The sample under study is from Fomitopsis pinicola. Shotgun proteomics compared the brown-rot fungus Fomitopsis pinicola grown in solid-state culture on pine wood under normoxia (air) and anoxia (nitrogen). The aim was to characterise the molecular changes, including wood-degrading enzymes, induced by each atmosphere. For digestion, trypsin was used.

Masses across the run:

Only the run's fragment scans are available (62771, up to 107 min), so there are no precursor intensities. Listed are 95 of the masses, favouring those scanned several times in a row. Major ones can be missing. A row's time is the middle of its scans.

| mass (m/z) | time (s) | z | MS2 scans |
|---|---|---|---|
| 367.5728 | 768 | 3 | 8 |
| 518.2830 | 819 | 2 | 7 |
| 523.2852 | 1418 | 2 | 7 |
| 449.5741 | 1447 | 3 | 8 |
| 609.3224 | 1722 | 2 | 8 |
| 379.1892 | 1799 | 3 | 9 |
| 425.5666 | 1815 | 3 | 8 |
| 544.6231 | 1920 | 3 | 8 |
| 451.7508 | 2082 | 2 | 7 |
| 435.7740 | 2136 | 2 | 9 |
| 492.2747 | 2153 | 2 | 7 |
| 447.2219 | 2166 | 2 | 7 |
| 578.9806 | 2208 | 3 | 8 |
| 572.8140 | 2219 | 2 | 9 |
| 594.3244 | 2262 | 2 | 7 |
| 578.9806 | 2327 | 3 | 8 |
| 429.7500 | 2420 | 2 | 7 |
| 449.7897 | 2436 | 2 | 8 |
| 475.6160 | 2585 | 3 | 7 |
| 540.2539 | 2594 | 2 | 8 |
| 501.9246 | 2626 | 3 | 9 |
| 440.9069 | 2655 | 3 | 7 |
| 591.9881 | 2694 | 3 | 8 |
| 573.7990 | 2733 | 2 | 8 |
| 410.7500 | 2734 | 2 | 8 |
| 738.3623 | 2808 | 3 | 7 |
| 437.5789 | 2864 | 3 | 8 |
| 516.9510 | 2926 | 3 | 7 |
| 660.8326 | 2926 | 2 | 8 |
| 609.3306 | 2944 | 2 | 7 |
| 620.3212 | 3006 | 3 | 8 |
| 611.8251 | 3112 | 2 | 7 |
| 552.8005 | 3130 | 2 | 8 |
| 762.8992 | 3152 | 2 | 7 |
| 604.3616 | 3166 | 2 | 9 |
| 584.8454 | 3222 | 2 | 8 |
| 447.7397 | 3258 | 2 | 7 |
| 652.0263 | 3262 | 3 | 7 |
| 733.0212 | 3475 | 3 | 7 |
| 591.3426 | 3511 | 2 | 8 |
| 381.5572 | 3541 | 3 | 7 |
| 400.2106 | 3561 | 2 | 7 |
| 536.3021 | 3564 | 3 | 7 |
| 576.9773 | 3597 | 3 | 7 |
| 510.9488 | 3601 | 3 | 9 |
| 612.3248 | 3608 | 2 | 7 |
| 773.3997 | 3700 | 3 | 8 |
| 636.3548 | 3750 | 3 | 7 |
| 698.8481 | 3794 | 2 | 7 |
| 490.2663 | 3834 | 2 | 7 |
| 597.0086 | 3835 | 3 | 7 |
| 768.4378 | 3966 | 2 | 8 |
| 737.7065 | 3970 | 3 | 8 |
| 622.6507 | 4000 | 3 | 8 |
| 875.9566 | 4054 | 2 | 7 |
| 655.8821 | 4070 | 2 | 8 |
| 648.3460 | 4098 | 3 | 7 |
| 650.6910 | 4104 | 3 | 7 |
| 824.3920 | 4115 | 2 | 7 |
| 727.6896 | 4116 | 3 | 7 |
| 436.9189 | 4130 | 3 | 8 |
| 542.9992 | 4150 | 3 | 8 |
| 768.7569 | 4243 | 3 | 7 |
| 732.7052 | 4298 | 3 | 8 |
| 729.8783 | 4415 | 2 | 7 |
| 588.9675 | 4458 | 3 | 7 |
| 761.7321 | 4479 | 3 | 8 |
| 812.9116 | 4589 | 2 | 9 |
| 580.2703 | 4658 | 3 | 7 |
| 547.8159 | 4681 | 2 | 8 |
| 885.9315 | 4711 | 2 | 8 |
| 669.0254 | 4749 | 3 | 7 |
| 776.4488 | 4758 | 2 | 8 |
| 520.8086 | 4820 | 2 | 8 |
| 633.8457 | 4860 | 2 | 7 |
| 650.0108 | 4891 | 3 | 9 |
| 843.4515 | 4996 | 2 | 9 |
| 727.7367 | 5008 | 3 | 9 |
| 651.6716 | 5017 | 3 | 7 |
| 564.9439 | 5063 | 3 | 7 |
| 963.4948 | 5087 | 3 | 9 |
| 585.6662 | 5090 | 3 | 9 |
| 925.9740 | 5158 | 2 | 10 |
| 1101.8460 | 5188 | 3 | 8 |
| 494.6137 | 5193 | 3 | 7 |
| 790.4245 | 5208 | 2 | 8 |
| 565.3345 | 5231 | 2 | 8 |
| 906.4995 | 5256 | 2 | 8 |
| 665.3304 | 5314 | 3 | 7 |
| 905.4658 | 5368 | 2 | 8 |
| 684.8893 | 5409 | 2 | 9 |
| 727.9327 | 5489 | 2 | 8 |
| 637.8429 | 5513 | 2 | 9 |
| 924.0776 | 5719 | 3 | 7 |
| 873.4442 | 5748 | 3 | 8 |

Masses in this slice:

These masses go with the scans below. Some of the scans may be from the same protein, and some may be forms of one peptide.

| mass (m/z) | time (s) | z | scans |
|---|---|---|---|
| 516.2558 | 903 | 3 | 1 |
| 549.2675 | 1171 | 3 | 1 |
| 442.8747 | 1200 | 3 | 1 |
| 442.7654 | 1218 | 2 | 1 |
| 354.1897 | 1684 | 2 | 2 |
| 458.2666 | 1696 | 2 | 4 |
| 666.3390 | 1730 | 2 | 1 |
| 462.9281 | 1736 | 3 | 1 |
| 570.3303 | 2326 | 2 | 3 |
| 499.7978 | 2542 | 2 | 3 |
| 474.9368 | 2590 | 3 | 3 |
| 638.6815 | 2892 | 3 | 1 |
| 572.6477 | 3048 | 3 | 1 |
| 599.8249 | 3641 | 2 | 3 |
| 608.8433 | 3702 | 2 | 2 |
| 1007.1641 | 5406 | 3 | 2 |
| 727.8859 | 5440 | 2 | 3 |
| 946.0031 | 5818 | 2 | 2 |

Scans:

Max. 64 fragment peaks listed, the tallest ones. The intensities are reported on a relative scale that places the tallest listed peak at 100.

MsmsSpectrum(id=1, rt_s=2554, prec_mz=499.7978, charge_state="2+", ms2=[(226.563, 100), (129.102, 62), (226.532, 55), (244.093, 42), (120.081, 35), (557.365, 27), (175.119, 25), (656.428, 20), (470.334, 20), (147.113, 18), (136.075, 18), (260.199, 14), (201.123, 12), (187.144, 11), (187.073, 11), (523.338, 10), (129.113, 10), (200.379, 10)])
Top candidate: GGEVVSPLIK - 0.99
Protein: Transketolase (FOMPIDRAFT_1056926, S8EL82, Fomitopsis schrenkii)
Fragment assignments: 129.102 is y1-H2O | 147.113 is y1 | 244.093 is b3 | 260.199 is y2 | 470.334 is y4 | 557.365 is y5 | 656.428 is y6

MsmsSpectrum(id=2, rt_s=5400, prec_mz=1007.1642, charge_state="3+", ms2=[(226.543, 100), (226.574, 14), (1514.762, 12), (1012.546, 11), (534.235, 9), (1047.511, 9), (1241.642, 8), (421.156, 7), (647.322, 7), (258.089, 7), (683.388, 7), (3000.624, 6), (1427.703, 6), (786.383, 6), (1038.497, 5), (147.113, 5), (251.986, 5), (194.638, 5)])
Top candidate: VPC(+57.02)YLLSVDVMDISGETQTDISHNVVK - 0.90
Protein: DUF1692-domain-containing protein (FOMPIDRAFT_1025000, S8F7A8, Fomitopsis schrenkii)
Fragment assignments: 147.113 is y1 | 421.156 is int. PC(+57.02)Y | 534.235 is int. PC(+57.02)YL | 647.322 is int. PC(+57.02)YLL | 683.388 is y6 | 1012.546 is y9 | 1047.511 is b9 | 1241.642 is y11 | 1427.703 is y13 | 1514.762 is y14

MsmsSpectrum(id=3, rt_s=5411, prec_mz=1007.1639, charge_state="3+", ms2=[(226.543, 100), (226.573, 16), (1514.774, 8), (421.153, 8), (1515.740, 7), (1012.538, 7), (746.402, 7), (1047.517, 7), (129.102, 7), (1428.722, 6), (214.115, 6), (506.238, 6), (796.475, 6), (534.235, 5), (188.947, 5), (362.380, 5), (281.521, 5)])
Same precursor as scan 2 and at about the same time. Shared peaks include scan 2's b9, y9 and y14.
Top candidate: VPC(+57.02)YLLSVDVMDISGETQTDISHNVVK - 0.60
Protein: DUF1692-domain-containing protein (FOMPIDRAFT_1025000, S8F7A8, Fomitopsis schrenkii), if the peptide is right
Fragment assignments: 129.102 is y1-H2O | 746.402 is b6 | 796.475 is y7 | 1012.538 is y9 | 1047.517 is b9 | 1514.774 is y14

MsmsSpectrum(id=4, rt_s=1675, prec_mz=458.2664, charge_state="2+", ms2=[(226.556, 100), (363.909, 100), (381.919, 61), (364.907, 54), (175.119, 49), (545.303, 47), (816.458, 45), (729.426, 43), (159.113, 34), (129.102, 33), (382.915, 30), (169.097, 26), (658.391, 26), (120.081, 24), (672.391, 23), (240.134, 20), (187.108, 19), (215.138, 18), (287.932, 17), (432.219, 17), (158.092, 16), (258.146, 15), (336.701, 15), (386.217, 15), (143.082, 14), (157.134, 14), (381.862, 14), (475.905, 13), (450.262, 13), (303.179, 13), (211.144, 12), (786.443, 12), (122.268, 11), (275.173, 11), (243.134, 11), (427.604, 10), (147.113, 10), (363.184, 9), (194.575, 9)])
Top candidate: VSALLEQR - 0.99
Protein: Translocase of outer membrane 40 kDa subunit (FOMPIDRAFT_1021156, S8G7D9, Fomitopsis schrenkii)
Fragment assignments: 158.092 is y1-NH3 | 159.113 is a2 | 169.097 is b2-H2O | 175.119 is y1 | 187.108 is b2 | 240.134 is b3-H2O | 258.146 is b3 | 303.179 is y2 | 432.219 is y3 | 545.303 is y4 | 658.391 is y5 | 729.426 is y6 | 816.458 is y7

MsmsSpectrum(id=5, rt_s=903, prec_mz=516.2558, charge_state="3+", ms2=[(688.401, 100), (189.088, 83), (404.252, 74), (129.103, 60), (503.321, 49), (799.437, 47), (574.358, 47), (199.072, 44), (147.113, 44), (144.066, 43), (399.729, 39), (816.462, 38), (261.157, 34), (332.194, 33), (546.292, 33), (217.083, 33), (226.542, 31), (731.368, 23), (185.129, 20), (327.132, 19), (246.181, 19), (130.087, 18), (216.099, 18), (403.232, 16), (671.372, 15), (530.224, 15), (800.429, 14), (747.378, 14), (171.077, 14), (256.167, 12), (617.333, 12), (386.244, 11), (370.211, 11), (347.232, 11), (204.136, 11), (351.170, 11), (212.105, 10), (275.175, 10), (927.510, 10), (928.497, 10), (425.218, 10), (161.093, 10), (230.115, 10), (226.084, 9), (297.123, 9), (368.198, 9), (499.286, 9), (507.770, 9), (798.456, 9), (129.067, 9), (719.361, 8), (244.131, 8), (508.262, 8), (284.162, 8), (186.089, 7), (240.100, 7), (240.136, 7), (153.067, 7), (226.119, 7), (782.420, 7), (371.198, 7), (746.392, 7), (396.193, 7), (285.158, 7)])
Top candidate: LKEQAEEGC(+57.02)NIAGK - 0.90
Protein: DUF1692-domain-containing protein (FOMPIDRAFT_1025000, S8F7A8, Fomitopsis schrenkii)
Fragment assignments: 129.103 is y1-H2O | 130.087 is y1-NH3 | 147.113 is y1 | 204.136 is y2 | 275.175 is y3 | 499.286 is b4 | 719.361 is y7

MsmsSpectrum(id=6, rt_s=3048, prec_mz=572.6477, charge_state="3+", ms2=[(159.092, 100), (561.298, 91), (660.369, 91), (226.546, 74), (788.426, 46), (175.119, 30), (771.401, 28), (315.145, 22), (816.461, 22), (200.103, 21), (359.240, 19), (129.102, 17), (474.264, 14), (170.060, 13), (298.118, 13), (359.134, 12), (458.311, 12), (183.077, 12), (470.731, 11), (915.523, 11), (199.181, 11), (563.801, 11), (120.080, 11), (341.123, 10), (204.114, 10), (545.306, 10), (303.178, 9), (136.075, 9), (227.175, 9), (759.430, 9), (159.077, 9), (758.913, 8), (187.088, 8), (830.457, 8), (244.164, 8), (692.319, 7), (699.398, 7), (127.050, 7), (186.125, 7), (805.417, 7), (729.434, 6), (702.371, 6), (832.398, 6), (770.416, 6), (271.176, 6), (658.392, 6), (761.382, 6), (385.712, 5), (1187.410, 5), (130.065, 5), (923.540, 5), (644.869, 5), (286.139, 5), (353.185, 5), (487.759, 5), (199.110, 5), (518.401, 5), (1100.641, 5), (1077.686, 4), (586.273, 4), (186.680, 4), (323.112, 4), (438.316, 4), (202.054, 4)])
Compared with scan 4, this peptide measures about 800.40 Da heavier. Recurring here: scan 4's y1, y2, y4, y5, y6 and y7.
Top candidate: AQLDSTGKVSALLEQR - 0.99
Protein: Translocase of outer membrane 40 kDa subunit (FOMPIDRAFT_1021156, S8G7D9, Fomitopsis schrenkii)
Fragment assignments: 175.119 is y1 | 183.077 is b2-NH3 | 200.103 is b2 | 303.178 is y2 | 545.306 is y4 | 644.869 is y12^2 | 658.392 is y5 | 702.371 is y13^2 | 729.434 is y6 | 758.913 is y14^2 | 771.401 is b15^2 | 816.461 is y7 | 915.523 is y8 | 1100.641 is y10

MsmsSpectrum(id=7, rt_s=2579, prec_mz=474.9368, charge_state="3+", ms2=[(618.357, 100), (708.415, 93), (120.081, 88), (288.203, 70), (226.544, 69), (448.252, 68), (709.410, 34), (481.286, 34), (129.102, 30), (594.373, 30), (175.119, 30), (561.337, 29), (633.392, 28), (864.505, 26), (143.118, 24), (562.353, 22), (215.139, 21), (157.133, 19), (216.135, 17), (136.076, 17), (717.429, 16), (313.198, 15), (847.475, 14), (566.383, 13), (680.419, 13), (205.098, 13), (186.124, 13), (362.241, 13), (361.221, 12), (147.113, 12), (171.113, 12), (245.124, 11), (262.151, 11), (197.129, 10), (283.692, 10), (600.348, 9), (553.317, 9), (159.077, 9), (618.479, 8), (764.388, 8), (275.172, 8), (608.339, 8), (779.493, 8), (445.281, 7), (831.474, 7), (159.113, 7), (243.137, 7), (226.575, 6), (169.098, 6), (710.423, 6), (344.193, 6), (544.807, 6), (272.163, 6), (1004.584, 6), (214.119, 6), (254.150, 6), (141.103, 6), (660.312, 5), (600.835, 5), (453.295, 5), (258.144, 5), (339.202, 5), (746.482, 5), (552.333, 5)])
Top candidate: FGLTGSNIASISKK - 0.99
Protein: Transketolase (FOMPIDRAFT_1056926, S8EL82, Fomitopsis schrenkii)
Fragment assignments: 120.081 is imm. F | 129.102 is y1-H2O | 147.113 is y1 | 205.098 is b2 | 362.241 is y3 | 544.807 is y11-NH3^2 | 553.317 is y11^2 | 562.353 is y5 | 633.392 is y6 | 746.482 is y7 | 1004.584 is y10
Further peaks fit a co-eluting peptide: GVRPAINVGLSVSR/3 at m/z 475.62, with 175.119 is y1 | 262.151 is y2 | 313.198 is b3 | 361.221 is y3 | 448.252 is y4 | 481.286 is b5 | 561.337 is y5 | 594.373 is b6 | 618.357 is y6 | 708.415 is b7 | 717.429 is y7 | 831.474 is y8 | 864.505 is b9

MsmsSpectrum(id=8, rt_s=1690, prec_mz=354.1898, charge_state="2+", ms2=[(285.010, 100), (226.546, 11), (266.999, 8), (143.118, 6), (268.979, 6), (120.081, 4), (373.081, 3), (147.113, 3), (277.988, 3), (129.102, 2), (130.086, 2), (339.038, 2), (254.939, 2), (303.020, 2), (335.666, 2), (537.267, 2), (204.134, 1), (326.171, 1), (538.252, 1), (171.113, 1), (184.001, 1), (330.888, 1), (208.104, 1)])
Top candidate: GIDAFGK - 0.90
Protein: DUF1692-domain-containing protein (FOMPIDRAFT_1025000, S8F7A8, Fomitopsis schrenkii)
Fragment assignments: 120.081 is imm. F | 129.102 is y1-H2O | 130.086 is y1-NH3 | 143.118 is a2 | 147.113 is y1 | 171.113 is b2 | 204.134 is y2 | 537.267 is y5

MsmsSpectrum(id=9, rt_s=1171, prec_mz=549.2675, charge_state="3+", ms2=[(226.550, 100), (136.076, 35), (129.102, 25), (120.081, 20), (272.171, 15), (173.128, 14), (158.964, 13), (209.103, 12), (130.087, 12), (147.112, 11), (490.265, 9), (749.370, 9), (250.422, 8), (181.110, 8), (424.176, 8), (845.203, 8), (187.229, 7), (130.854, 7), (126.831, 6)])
Top candidate: unidentified

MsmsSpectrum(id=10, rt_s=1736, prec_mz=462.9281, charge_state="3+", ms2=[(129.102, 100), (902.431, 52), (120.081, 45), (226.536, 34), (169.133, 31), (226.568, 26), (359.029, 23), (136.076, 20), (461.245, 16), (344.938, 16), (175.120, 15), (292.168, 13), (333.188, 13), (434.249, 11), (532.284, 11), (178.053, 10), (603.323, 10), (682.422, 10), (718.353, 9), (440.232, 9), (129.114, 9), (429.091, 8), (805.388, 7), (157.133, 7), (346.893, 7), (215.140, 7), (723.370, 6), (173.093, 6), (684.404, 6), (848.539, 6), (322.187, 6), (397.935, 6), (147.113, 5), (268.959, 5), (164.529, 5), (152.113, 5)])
Top candidate: not identified

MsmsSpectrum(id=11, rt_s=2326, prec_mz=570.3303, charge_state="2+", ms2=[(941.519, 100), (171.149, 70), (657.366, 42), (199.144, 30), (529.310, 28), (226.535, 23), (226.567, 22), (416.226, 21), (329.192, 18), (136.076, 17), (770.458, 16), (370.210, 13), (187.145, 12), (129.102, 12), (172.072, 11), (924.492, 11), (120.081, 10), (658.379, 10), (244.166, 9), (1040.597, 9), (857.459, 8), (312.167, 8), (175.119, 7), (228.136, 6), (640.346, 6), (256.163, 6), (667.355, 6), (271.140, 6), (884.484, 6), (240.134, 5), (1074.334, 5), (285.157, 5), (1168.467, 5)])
Top candidate: VVGNIQLSPGR - 0.99
Protein: DUF1692-domain-containing protein (FOMPIDRAFT_1025000, S8F7A8, Fomitopsis schrenkii)
Fragment assignments: 171.149 is a2 | 172.072 is int. GN | 175.119 is y1 | 199.144 is b2 | 228.136 is int. NI | 256.163 is b3 | 271.140 is int. VGN | 285.157 is int. GNI | 312.167 is y3-NH3 | 329.192 is y3 | 370.210 is b4 | 416.226 is y4 | 529.310 is y5 | 640.346 is y6-NH3 | 657.366 is y6 | 770.458 is y7 | 884.484 is y8 | 924.492 is y9-NH3 | 941.519 is y9 | 1040.597 is y10

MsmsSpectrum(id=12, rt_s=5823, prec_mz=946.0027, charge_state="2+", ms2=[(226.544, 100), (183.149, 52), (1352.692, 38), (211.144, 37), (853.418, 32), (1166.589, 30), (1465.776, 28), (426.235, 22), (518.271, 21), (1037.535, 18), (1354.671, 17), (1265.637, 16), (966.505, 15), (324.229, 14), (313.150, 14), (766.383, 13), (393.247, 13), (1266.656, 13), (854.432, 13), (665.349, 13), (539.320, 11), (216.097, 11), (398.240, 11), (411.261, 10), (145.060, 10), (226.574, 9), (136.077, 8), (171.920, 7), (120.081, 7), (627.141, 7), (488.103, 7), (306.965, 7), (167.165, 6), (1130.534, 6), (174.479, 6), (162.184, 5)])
Top candidate: SGAPILSVEALSTFGWQK - 0.99
Protein: Transketolase (FOMPIDRAFT_1056926, S8EL82, Fomitopsis schrenkii)
Fragment assignments: 120.081 is imm. F | 145.060 is b2 | 183.149 is int. PI-CO | 211.144 is int. PI | 216.097 is b3 | 313.150 is b4 | 324.229 is int. PIL | 398.240 is a5 | 411.261 is int. PILS | 426.235 is b5 | 518.271 is y4 | 539.320 is b6 | 665.349 is y5 | 766.383 is y6 | 853.418 is y7 | 966.505 is y8 | 1037.535 is y9 | 1166.589 is y10 | 1265.637 is y11 | 1352.692 is y12 | 1465.776 is y13

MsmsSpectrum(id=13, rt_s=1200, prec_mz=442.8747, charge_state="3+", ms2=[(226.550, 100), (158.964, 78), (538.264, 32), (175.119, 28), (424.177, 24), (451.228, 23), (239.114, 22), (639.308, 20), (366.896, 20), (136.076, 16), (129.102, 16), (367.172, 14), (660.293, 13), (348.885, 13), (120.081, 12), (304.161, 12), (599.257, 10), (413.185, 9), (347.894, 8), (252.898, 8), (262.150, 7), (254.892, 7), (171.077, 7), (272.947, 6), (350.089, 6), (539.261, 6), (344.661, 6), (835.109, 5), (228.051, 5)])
Top candidate: THQYSATSFER - 0.99
Protein: DUF1692-domain-containing protein (FOMPIDRAFT_1025000, S8F7A8, Fomitopsis schrenkii)
Fragment assignments: 120.081 is imm. F | 136.076 is imm. Y | 175.119 is y1 | 239.114 is b2 | 304.161 is y2 | 344.661 is b6^2 | 367.172 is b3 | 451.228 is y3 | 538.264 is y4 | 599.257 is b5-H2O | 639.308 is y5

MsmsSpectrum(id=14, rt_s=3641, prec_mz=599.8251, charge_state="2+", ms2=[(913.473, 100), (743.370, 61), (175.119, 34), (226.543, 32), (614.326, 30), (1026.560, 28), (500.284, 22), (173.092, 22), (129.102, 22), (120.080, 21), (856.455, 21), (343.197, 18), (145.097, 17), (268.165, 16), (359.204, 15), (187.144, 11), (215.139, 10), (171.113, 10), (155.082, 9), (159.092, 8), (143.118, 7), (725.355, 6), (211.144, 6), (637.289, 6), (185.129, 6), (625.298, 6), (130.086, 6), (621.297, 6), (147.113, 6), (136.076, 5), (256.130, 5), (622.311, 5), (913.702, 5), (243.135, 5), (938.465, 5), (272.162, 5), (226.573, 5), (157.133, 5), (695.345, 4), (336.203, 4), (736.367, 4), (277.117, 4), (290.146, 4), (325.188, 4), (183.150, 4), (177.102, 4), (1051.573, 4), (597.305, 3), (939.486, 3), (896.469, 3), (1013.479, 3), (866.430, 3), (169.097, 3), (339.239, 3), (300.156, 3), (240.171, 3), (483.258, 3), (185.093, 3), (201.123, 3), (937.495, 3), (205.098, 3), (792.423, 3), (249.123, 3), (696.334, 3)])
Top candidate: ATLGIENPLDR - 0.99
Protein: DUF1692-domain-containing protein (FOMPIDRAFT_1025000, S8F7A8, Fomitopsis schrenkii)
Fragment assignments: 143.118 is int. LG-CO | 145.097 is a2 | 155.082 is b2-H2O | 171.113 is int. LG | 173.092 is b2 | 175.119 is y1 | 183.150 is int. PL-CO | 187.144 is int. TL-CO | 211.144 is int. PL | 215.139 is int. TL | 243.135 is int. IE | 268.165 is b3-H2O | 272.162 is int. TLG | 290.146 is y2 | 300.156 is int. GIE | 325.188 is b4-H2O | 343.197 is b4 | 483.258 is y4-NH3 | 500.284 is y4 | 597.305 is y5-NH3 | 614.326 is y5 | 725.355 is y6-H2O | 743.370 is y6 | 856.455 is y7 | 913.473 is y8 | 1026.560 is y9

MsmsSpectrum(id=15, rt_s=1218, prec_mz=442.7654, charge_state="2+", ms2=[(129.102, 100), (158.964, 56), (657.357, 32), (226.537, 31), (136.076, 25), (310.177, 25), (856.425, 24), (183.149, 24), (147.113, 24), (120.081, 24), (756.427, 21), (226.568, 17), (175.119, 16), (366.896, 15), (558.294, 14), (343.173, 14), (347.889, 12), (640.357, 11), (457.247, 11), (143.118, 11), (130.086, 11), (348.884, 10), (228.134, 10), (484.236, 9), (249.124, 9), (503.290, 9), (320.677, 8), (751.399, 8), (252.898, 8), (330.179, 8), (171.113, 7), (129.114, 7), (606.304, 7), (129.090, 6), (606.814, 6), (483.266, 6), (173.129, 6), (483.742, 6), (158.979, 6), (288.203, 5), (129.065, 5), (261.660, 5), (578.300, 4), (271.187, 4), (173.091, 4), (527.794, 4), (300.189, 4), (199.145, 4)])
Top candidate: KVVTFYK - 0.99
Protein: Transketolase (FOMPIDRAFT_1056926, S8EL82, Fomitopsis schrenkii)
Fragment assignments: 120.081 is imm. F | 129.102 is y1-H2O | 130.086 is y1-NH3 | 136.076 is imm. Y | 147.113 is y1 | 310.177 is y2 | 457.247 is y3 | 558.294 is y4 | 657.357 is y5 | 756.427 is y6

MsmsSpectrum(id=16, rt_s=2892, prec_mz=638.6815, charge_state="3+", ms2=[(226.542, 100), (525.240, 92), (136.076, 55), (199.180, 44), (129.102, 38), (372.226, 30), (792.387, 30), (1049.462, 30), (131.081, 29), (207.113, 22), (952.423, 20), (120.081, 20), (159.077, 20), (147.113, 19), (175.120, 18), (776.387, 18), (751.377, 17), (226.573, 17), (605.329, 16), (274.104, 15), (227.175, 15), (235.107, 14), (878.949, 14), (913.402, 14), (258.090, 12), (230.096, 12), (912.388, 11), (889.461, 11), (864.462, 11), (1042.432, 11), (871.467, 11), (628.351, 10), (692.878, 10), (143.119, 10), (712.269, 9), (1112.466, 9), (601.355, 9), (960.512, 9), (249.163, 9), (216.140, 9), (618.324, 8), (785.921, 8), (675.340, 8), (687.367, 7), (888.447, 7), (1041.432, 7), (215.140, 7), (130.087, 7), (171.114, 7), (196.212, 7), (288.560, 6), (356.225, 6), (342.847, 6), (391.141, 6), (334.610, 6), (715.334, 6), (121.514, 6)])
Top candidate: LTSKGEPLQALSASNELR - 0.90
Protein: DUF1692-domain-containing protein (FOMPIDRAFT_1025000, S8F7A8, Fomitopsis schrenkii)
Fragment assignments: 175.120 is y1 | 215.140 is b2 | 618.324 is y5 | 776.387 is y7 | 871.467 is y8-H2O | 889.461 is y8 | 960.512 is y9

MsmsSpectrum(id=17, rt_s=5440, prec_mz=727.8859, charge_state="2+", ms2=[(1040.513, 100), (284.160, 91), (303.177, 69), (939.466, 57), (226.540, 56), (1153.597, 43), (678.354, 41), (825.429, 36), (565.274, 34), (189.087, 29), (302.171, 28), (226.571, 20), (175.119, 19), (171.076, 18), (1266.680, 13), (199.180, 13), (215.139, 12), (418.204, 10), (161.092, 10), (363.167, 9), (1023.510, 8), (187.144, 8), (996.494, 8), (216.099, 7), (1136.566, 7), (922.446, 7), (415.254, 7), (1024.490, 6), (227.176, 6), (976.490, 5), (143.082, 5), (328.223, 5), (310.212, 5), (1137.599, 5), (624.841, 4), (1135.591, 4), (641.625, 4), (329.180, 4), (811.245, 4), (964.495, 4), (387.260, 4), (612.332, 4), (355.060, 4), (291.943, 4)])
Top candidate: STLLTNFIFDGAR - 0.99
Protein: Translocase of outer membrane 40 kDa subunit (FOMPIDRAFT_1021156, S8G7D9, Fomitopsis schrenkii)
Fragment assignments: 161.092 is a2 | 171.076 is b2-H2O | 175.119 is y1 | 187.144 is int. TL-CO | 189.087 is b2 | 199.180 is int. LL-CO | 215.139 is int. TL | 216.099 is int. TN | 227.176 is int. LL | 284.160 is b3-H2O | 302.171 is b3 | 303.177 is y3 | 310.212 is int. TLL-H2O | 328.223 is int. TLL | 329.180 is int. LTN | 363.167 is int. TNF | 387.260 is a4 | 415.254 is b4 | 418.204 is y4 | 565.274 is y5 | 612.332 is b6-H2O | 624.841 is y11-H2O^2 | 678.354 is y6 | 825.429 is y7 | 922.446 is y8-NH3 | 939.466 is y8 | 1040.513 is y9 | 1135.591 is y10-H2O | 1136.566 is y10-NH3 | 1153.597 is y10 | 1266.680 is y11

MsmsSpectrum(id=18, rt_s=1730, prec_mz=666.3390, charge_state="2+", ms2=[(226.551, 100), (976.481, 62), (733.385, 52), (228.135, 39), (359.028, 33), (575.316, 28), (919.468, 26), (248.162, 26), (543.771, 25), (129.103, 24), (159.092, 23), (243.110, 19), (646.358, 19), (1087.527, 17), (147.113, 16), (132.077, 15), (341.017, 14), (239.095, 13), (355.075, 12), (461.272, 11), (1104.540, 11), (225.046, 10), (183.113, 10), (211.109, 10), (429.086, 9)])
Top candidate: LNQGWSANNVTK - 0.99
Protein: Translocase of outer membrane 40 kDa subunit (FOMPIDRAFT_1021156, S8G7D9, Fomitopsis schrenkii)
Fragment assignments: 129.103 is y1-H2O | 147.113 is y1 | 159.092 is imm. W | 211.109 is b2-NH3 | 228.135 is b2 | 243.110 is int. NQ | 248.162 is y2 | 461.272 is y4 | 543.771 is y10-H2O^2 | 575.316 is y5 | 646.358 is y6 | 733.385 is y7 | 919.468 is y8 | 976.481 is y9 | 1087.527 is y10-NH3 | 1104.540 is y10

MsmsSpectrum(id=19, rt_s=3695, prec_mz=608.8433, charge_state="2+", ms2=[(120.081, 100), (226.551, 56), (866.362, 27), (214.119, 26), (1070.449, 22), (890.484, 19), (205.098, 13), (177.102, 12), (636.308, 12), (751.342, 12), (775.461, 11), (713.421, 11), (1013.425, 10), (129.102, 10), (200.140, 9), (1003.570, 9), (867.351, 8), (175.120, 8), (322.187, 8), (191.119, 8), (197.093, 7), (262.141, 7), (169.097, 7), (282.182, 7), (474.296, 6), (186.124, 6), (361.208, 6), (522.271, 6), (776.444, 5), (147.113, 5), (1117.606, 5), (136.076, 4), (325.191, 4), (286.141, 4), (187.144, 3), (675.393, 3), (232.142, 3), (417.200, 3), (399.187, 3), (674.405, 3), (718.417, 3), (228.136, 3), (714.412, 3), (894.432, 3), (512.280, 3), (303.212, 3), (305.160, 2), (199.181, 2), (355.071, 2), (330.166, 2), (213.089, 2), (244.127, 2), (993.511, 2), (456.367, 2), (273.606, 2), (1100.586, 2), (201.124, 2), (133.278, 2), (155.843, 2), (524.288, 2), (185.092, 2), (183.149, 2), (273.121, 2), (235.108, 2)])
Top candidate: VNIDTSILVDK - 0.99
Protein: DUF1692-domain-containing protein (FOMPIDRAFT_1025000, S8F7A8, Fomitopsis schrenkii)
Fragment assignments: 129.102 is y1-H2O | 147.113 is y1 | 186.124 is a2 | 197.093 is b2-NH3 | 214.119 is b2 | 244.127 is y2-H2O | 262.141 is y2 | 330.166 is int. IDT | 361.208 is y3 | 417.200 is int. IDTS | 474.296 is y4 | 674.405 is y6 | 775.461 is y7 | 890.484 is y8 | 1003.570 is y9 | 1100.586 is y10-NH3 | 1117.606 is y10
Further peaks fit a co-eluting peptide: FGFDDNAEFR/2 at m/z 609.26, with 175.120 is y1 | 205.098 is b2 | 322.187 is y2 | 522.271 is y4 | 636.308 is y5 | 751.342 is y6 | 866.362 is y7 | 1070.449 is y9

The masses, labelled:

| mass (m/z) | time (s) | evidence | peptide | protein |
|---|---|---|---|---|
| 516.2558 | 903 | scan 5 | LKEQAEEGC(+57.02)NIAGK | DUF1692-domain-containing protein (S8F7A8) |
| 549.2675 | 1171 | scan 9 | not assigned | - |
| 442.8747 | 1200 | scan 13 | THQYSATSFER | DUF1692-domain-containing protein (S8F7A8) |
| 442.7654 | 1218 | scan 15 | KVVTFYK | Transketolase (S8EL82) |
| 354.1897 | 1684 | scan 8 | GIDAFGK | DUF1692-domain-containing protein (S8F7A8) |
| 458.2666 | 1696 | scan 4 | VSALLEQR | Translocase of outer membrane 40 kDa subunit (S8G7D9) |
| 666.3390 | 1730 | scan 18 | LNQGWSANNVTK | Translocase of outer membrane 40 kDa subunit (S8G7D9) |
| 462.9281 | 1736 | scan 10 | not assigned | - |
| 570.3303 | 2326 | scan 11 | VVGNIQLSPGR | DUF1692-domain-containing protein (S8F7A8) |
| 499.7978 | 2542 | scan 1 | GGEVVSPLIK | Transketolase (S8EL82) |
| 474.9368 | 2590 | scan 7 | FGLTGSNIASISKK | Transketolase (S8EL82) |
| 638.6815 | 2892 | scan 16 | LTSKGEPLQALSASNELR | DUF1692-domain-containing protein (S8F7A8) |
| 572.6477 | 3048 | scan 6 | AQLDSTGKVSALLEQR | Translocase of outer membrane 40 kDa subunit (S8G7D9) |
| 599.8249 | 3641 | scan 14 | ATLGIENPLDR | DUF1692-domain-containing protein (S8F7A8) |
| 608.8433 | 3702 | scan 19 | VNIDTSILVDK | DUF1692-domain-containing protein (S8F7A8) |
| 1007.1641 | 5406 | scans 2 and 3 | VPC(+57.02)YLLSVDVMDISGETQTDISHNVVK | DUF1692-domain-containing protein (S8F7A8) |
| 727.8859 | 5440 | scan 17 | STLLTNFIFDGAR | Translocase of outer membrane 40 kDa subunit (S8G7D9) |
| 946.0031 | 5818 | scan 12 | SGAPILSVEALSTFGWQK | Transketolase (S8EL82) |

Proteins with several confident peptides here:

- Scans 1, 7, 12 and 15: 4 peptides of Transketolase (FOMPIDRAFT_1056926, S8EL82, Fomitopsis schrenkii). These scans cover residues 610-627, 651-670 and 673-682 of its 684 residues.
- Scans 2, 5, 8, 11, 13, 14, 16 and 19: 8 peptides of DUF1692-domain-containing protein (FOMPIDRAFT_1025000, S8F7A8, Fomitopsis schrenkii). These scans cover residues 12-18, 55-65, 82-108, 111-128, 192-205, 211-221, 271-281 and 314-324 of its 419 residues. Scan 3 may belong here too.
- Scans 4, 6, 17 and 18: 4 peptides of Translocase of outer membrane 40 kDa subunit (FOMPIDRAFT_1021156, S8G7D9, Fomitopsis schrenkii). These scans cover residues 60-72, 129-140 and 286-301 of its 354 residues.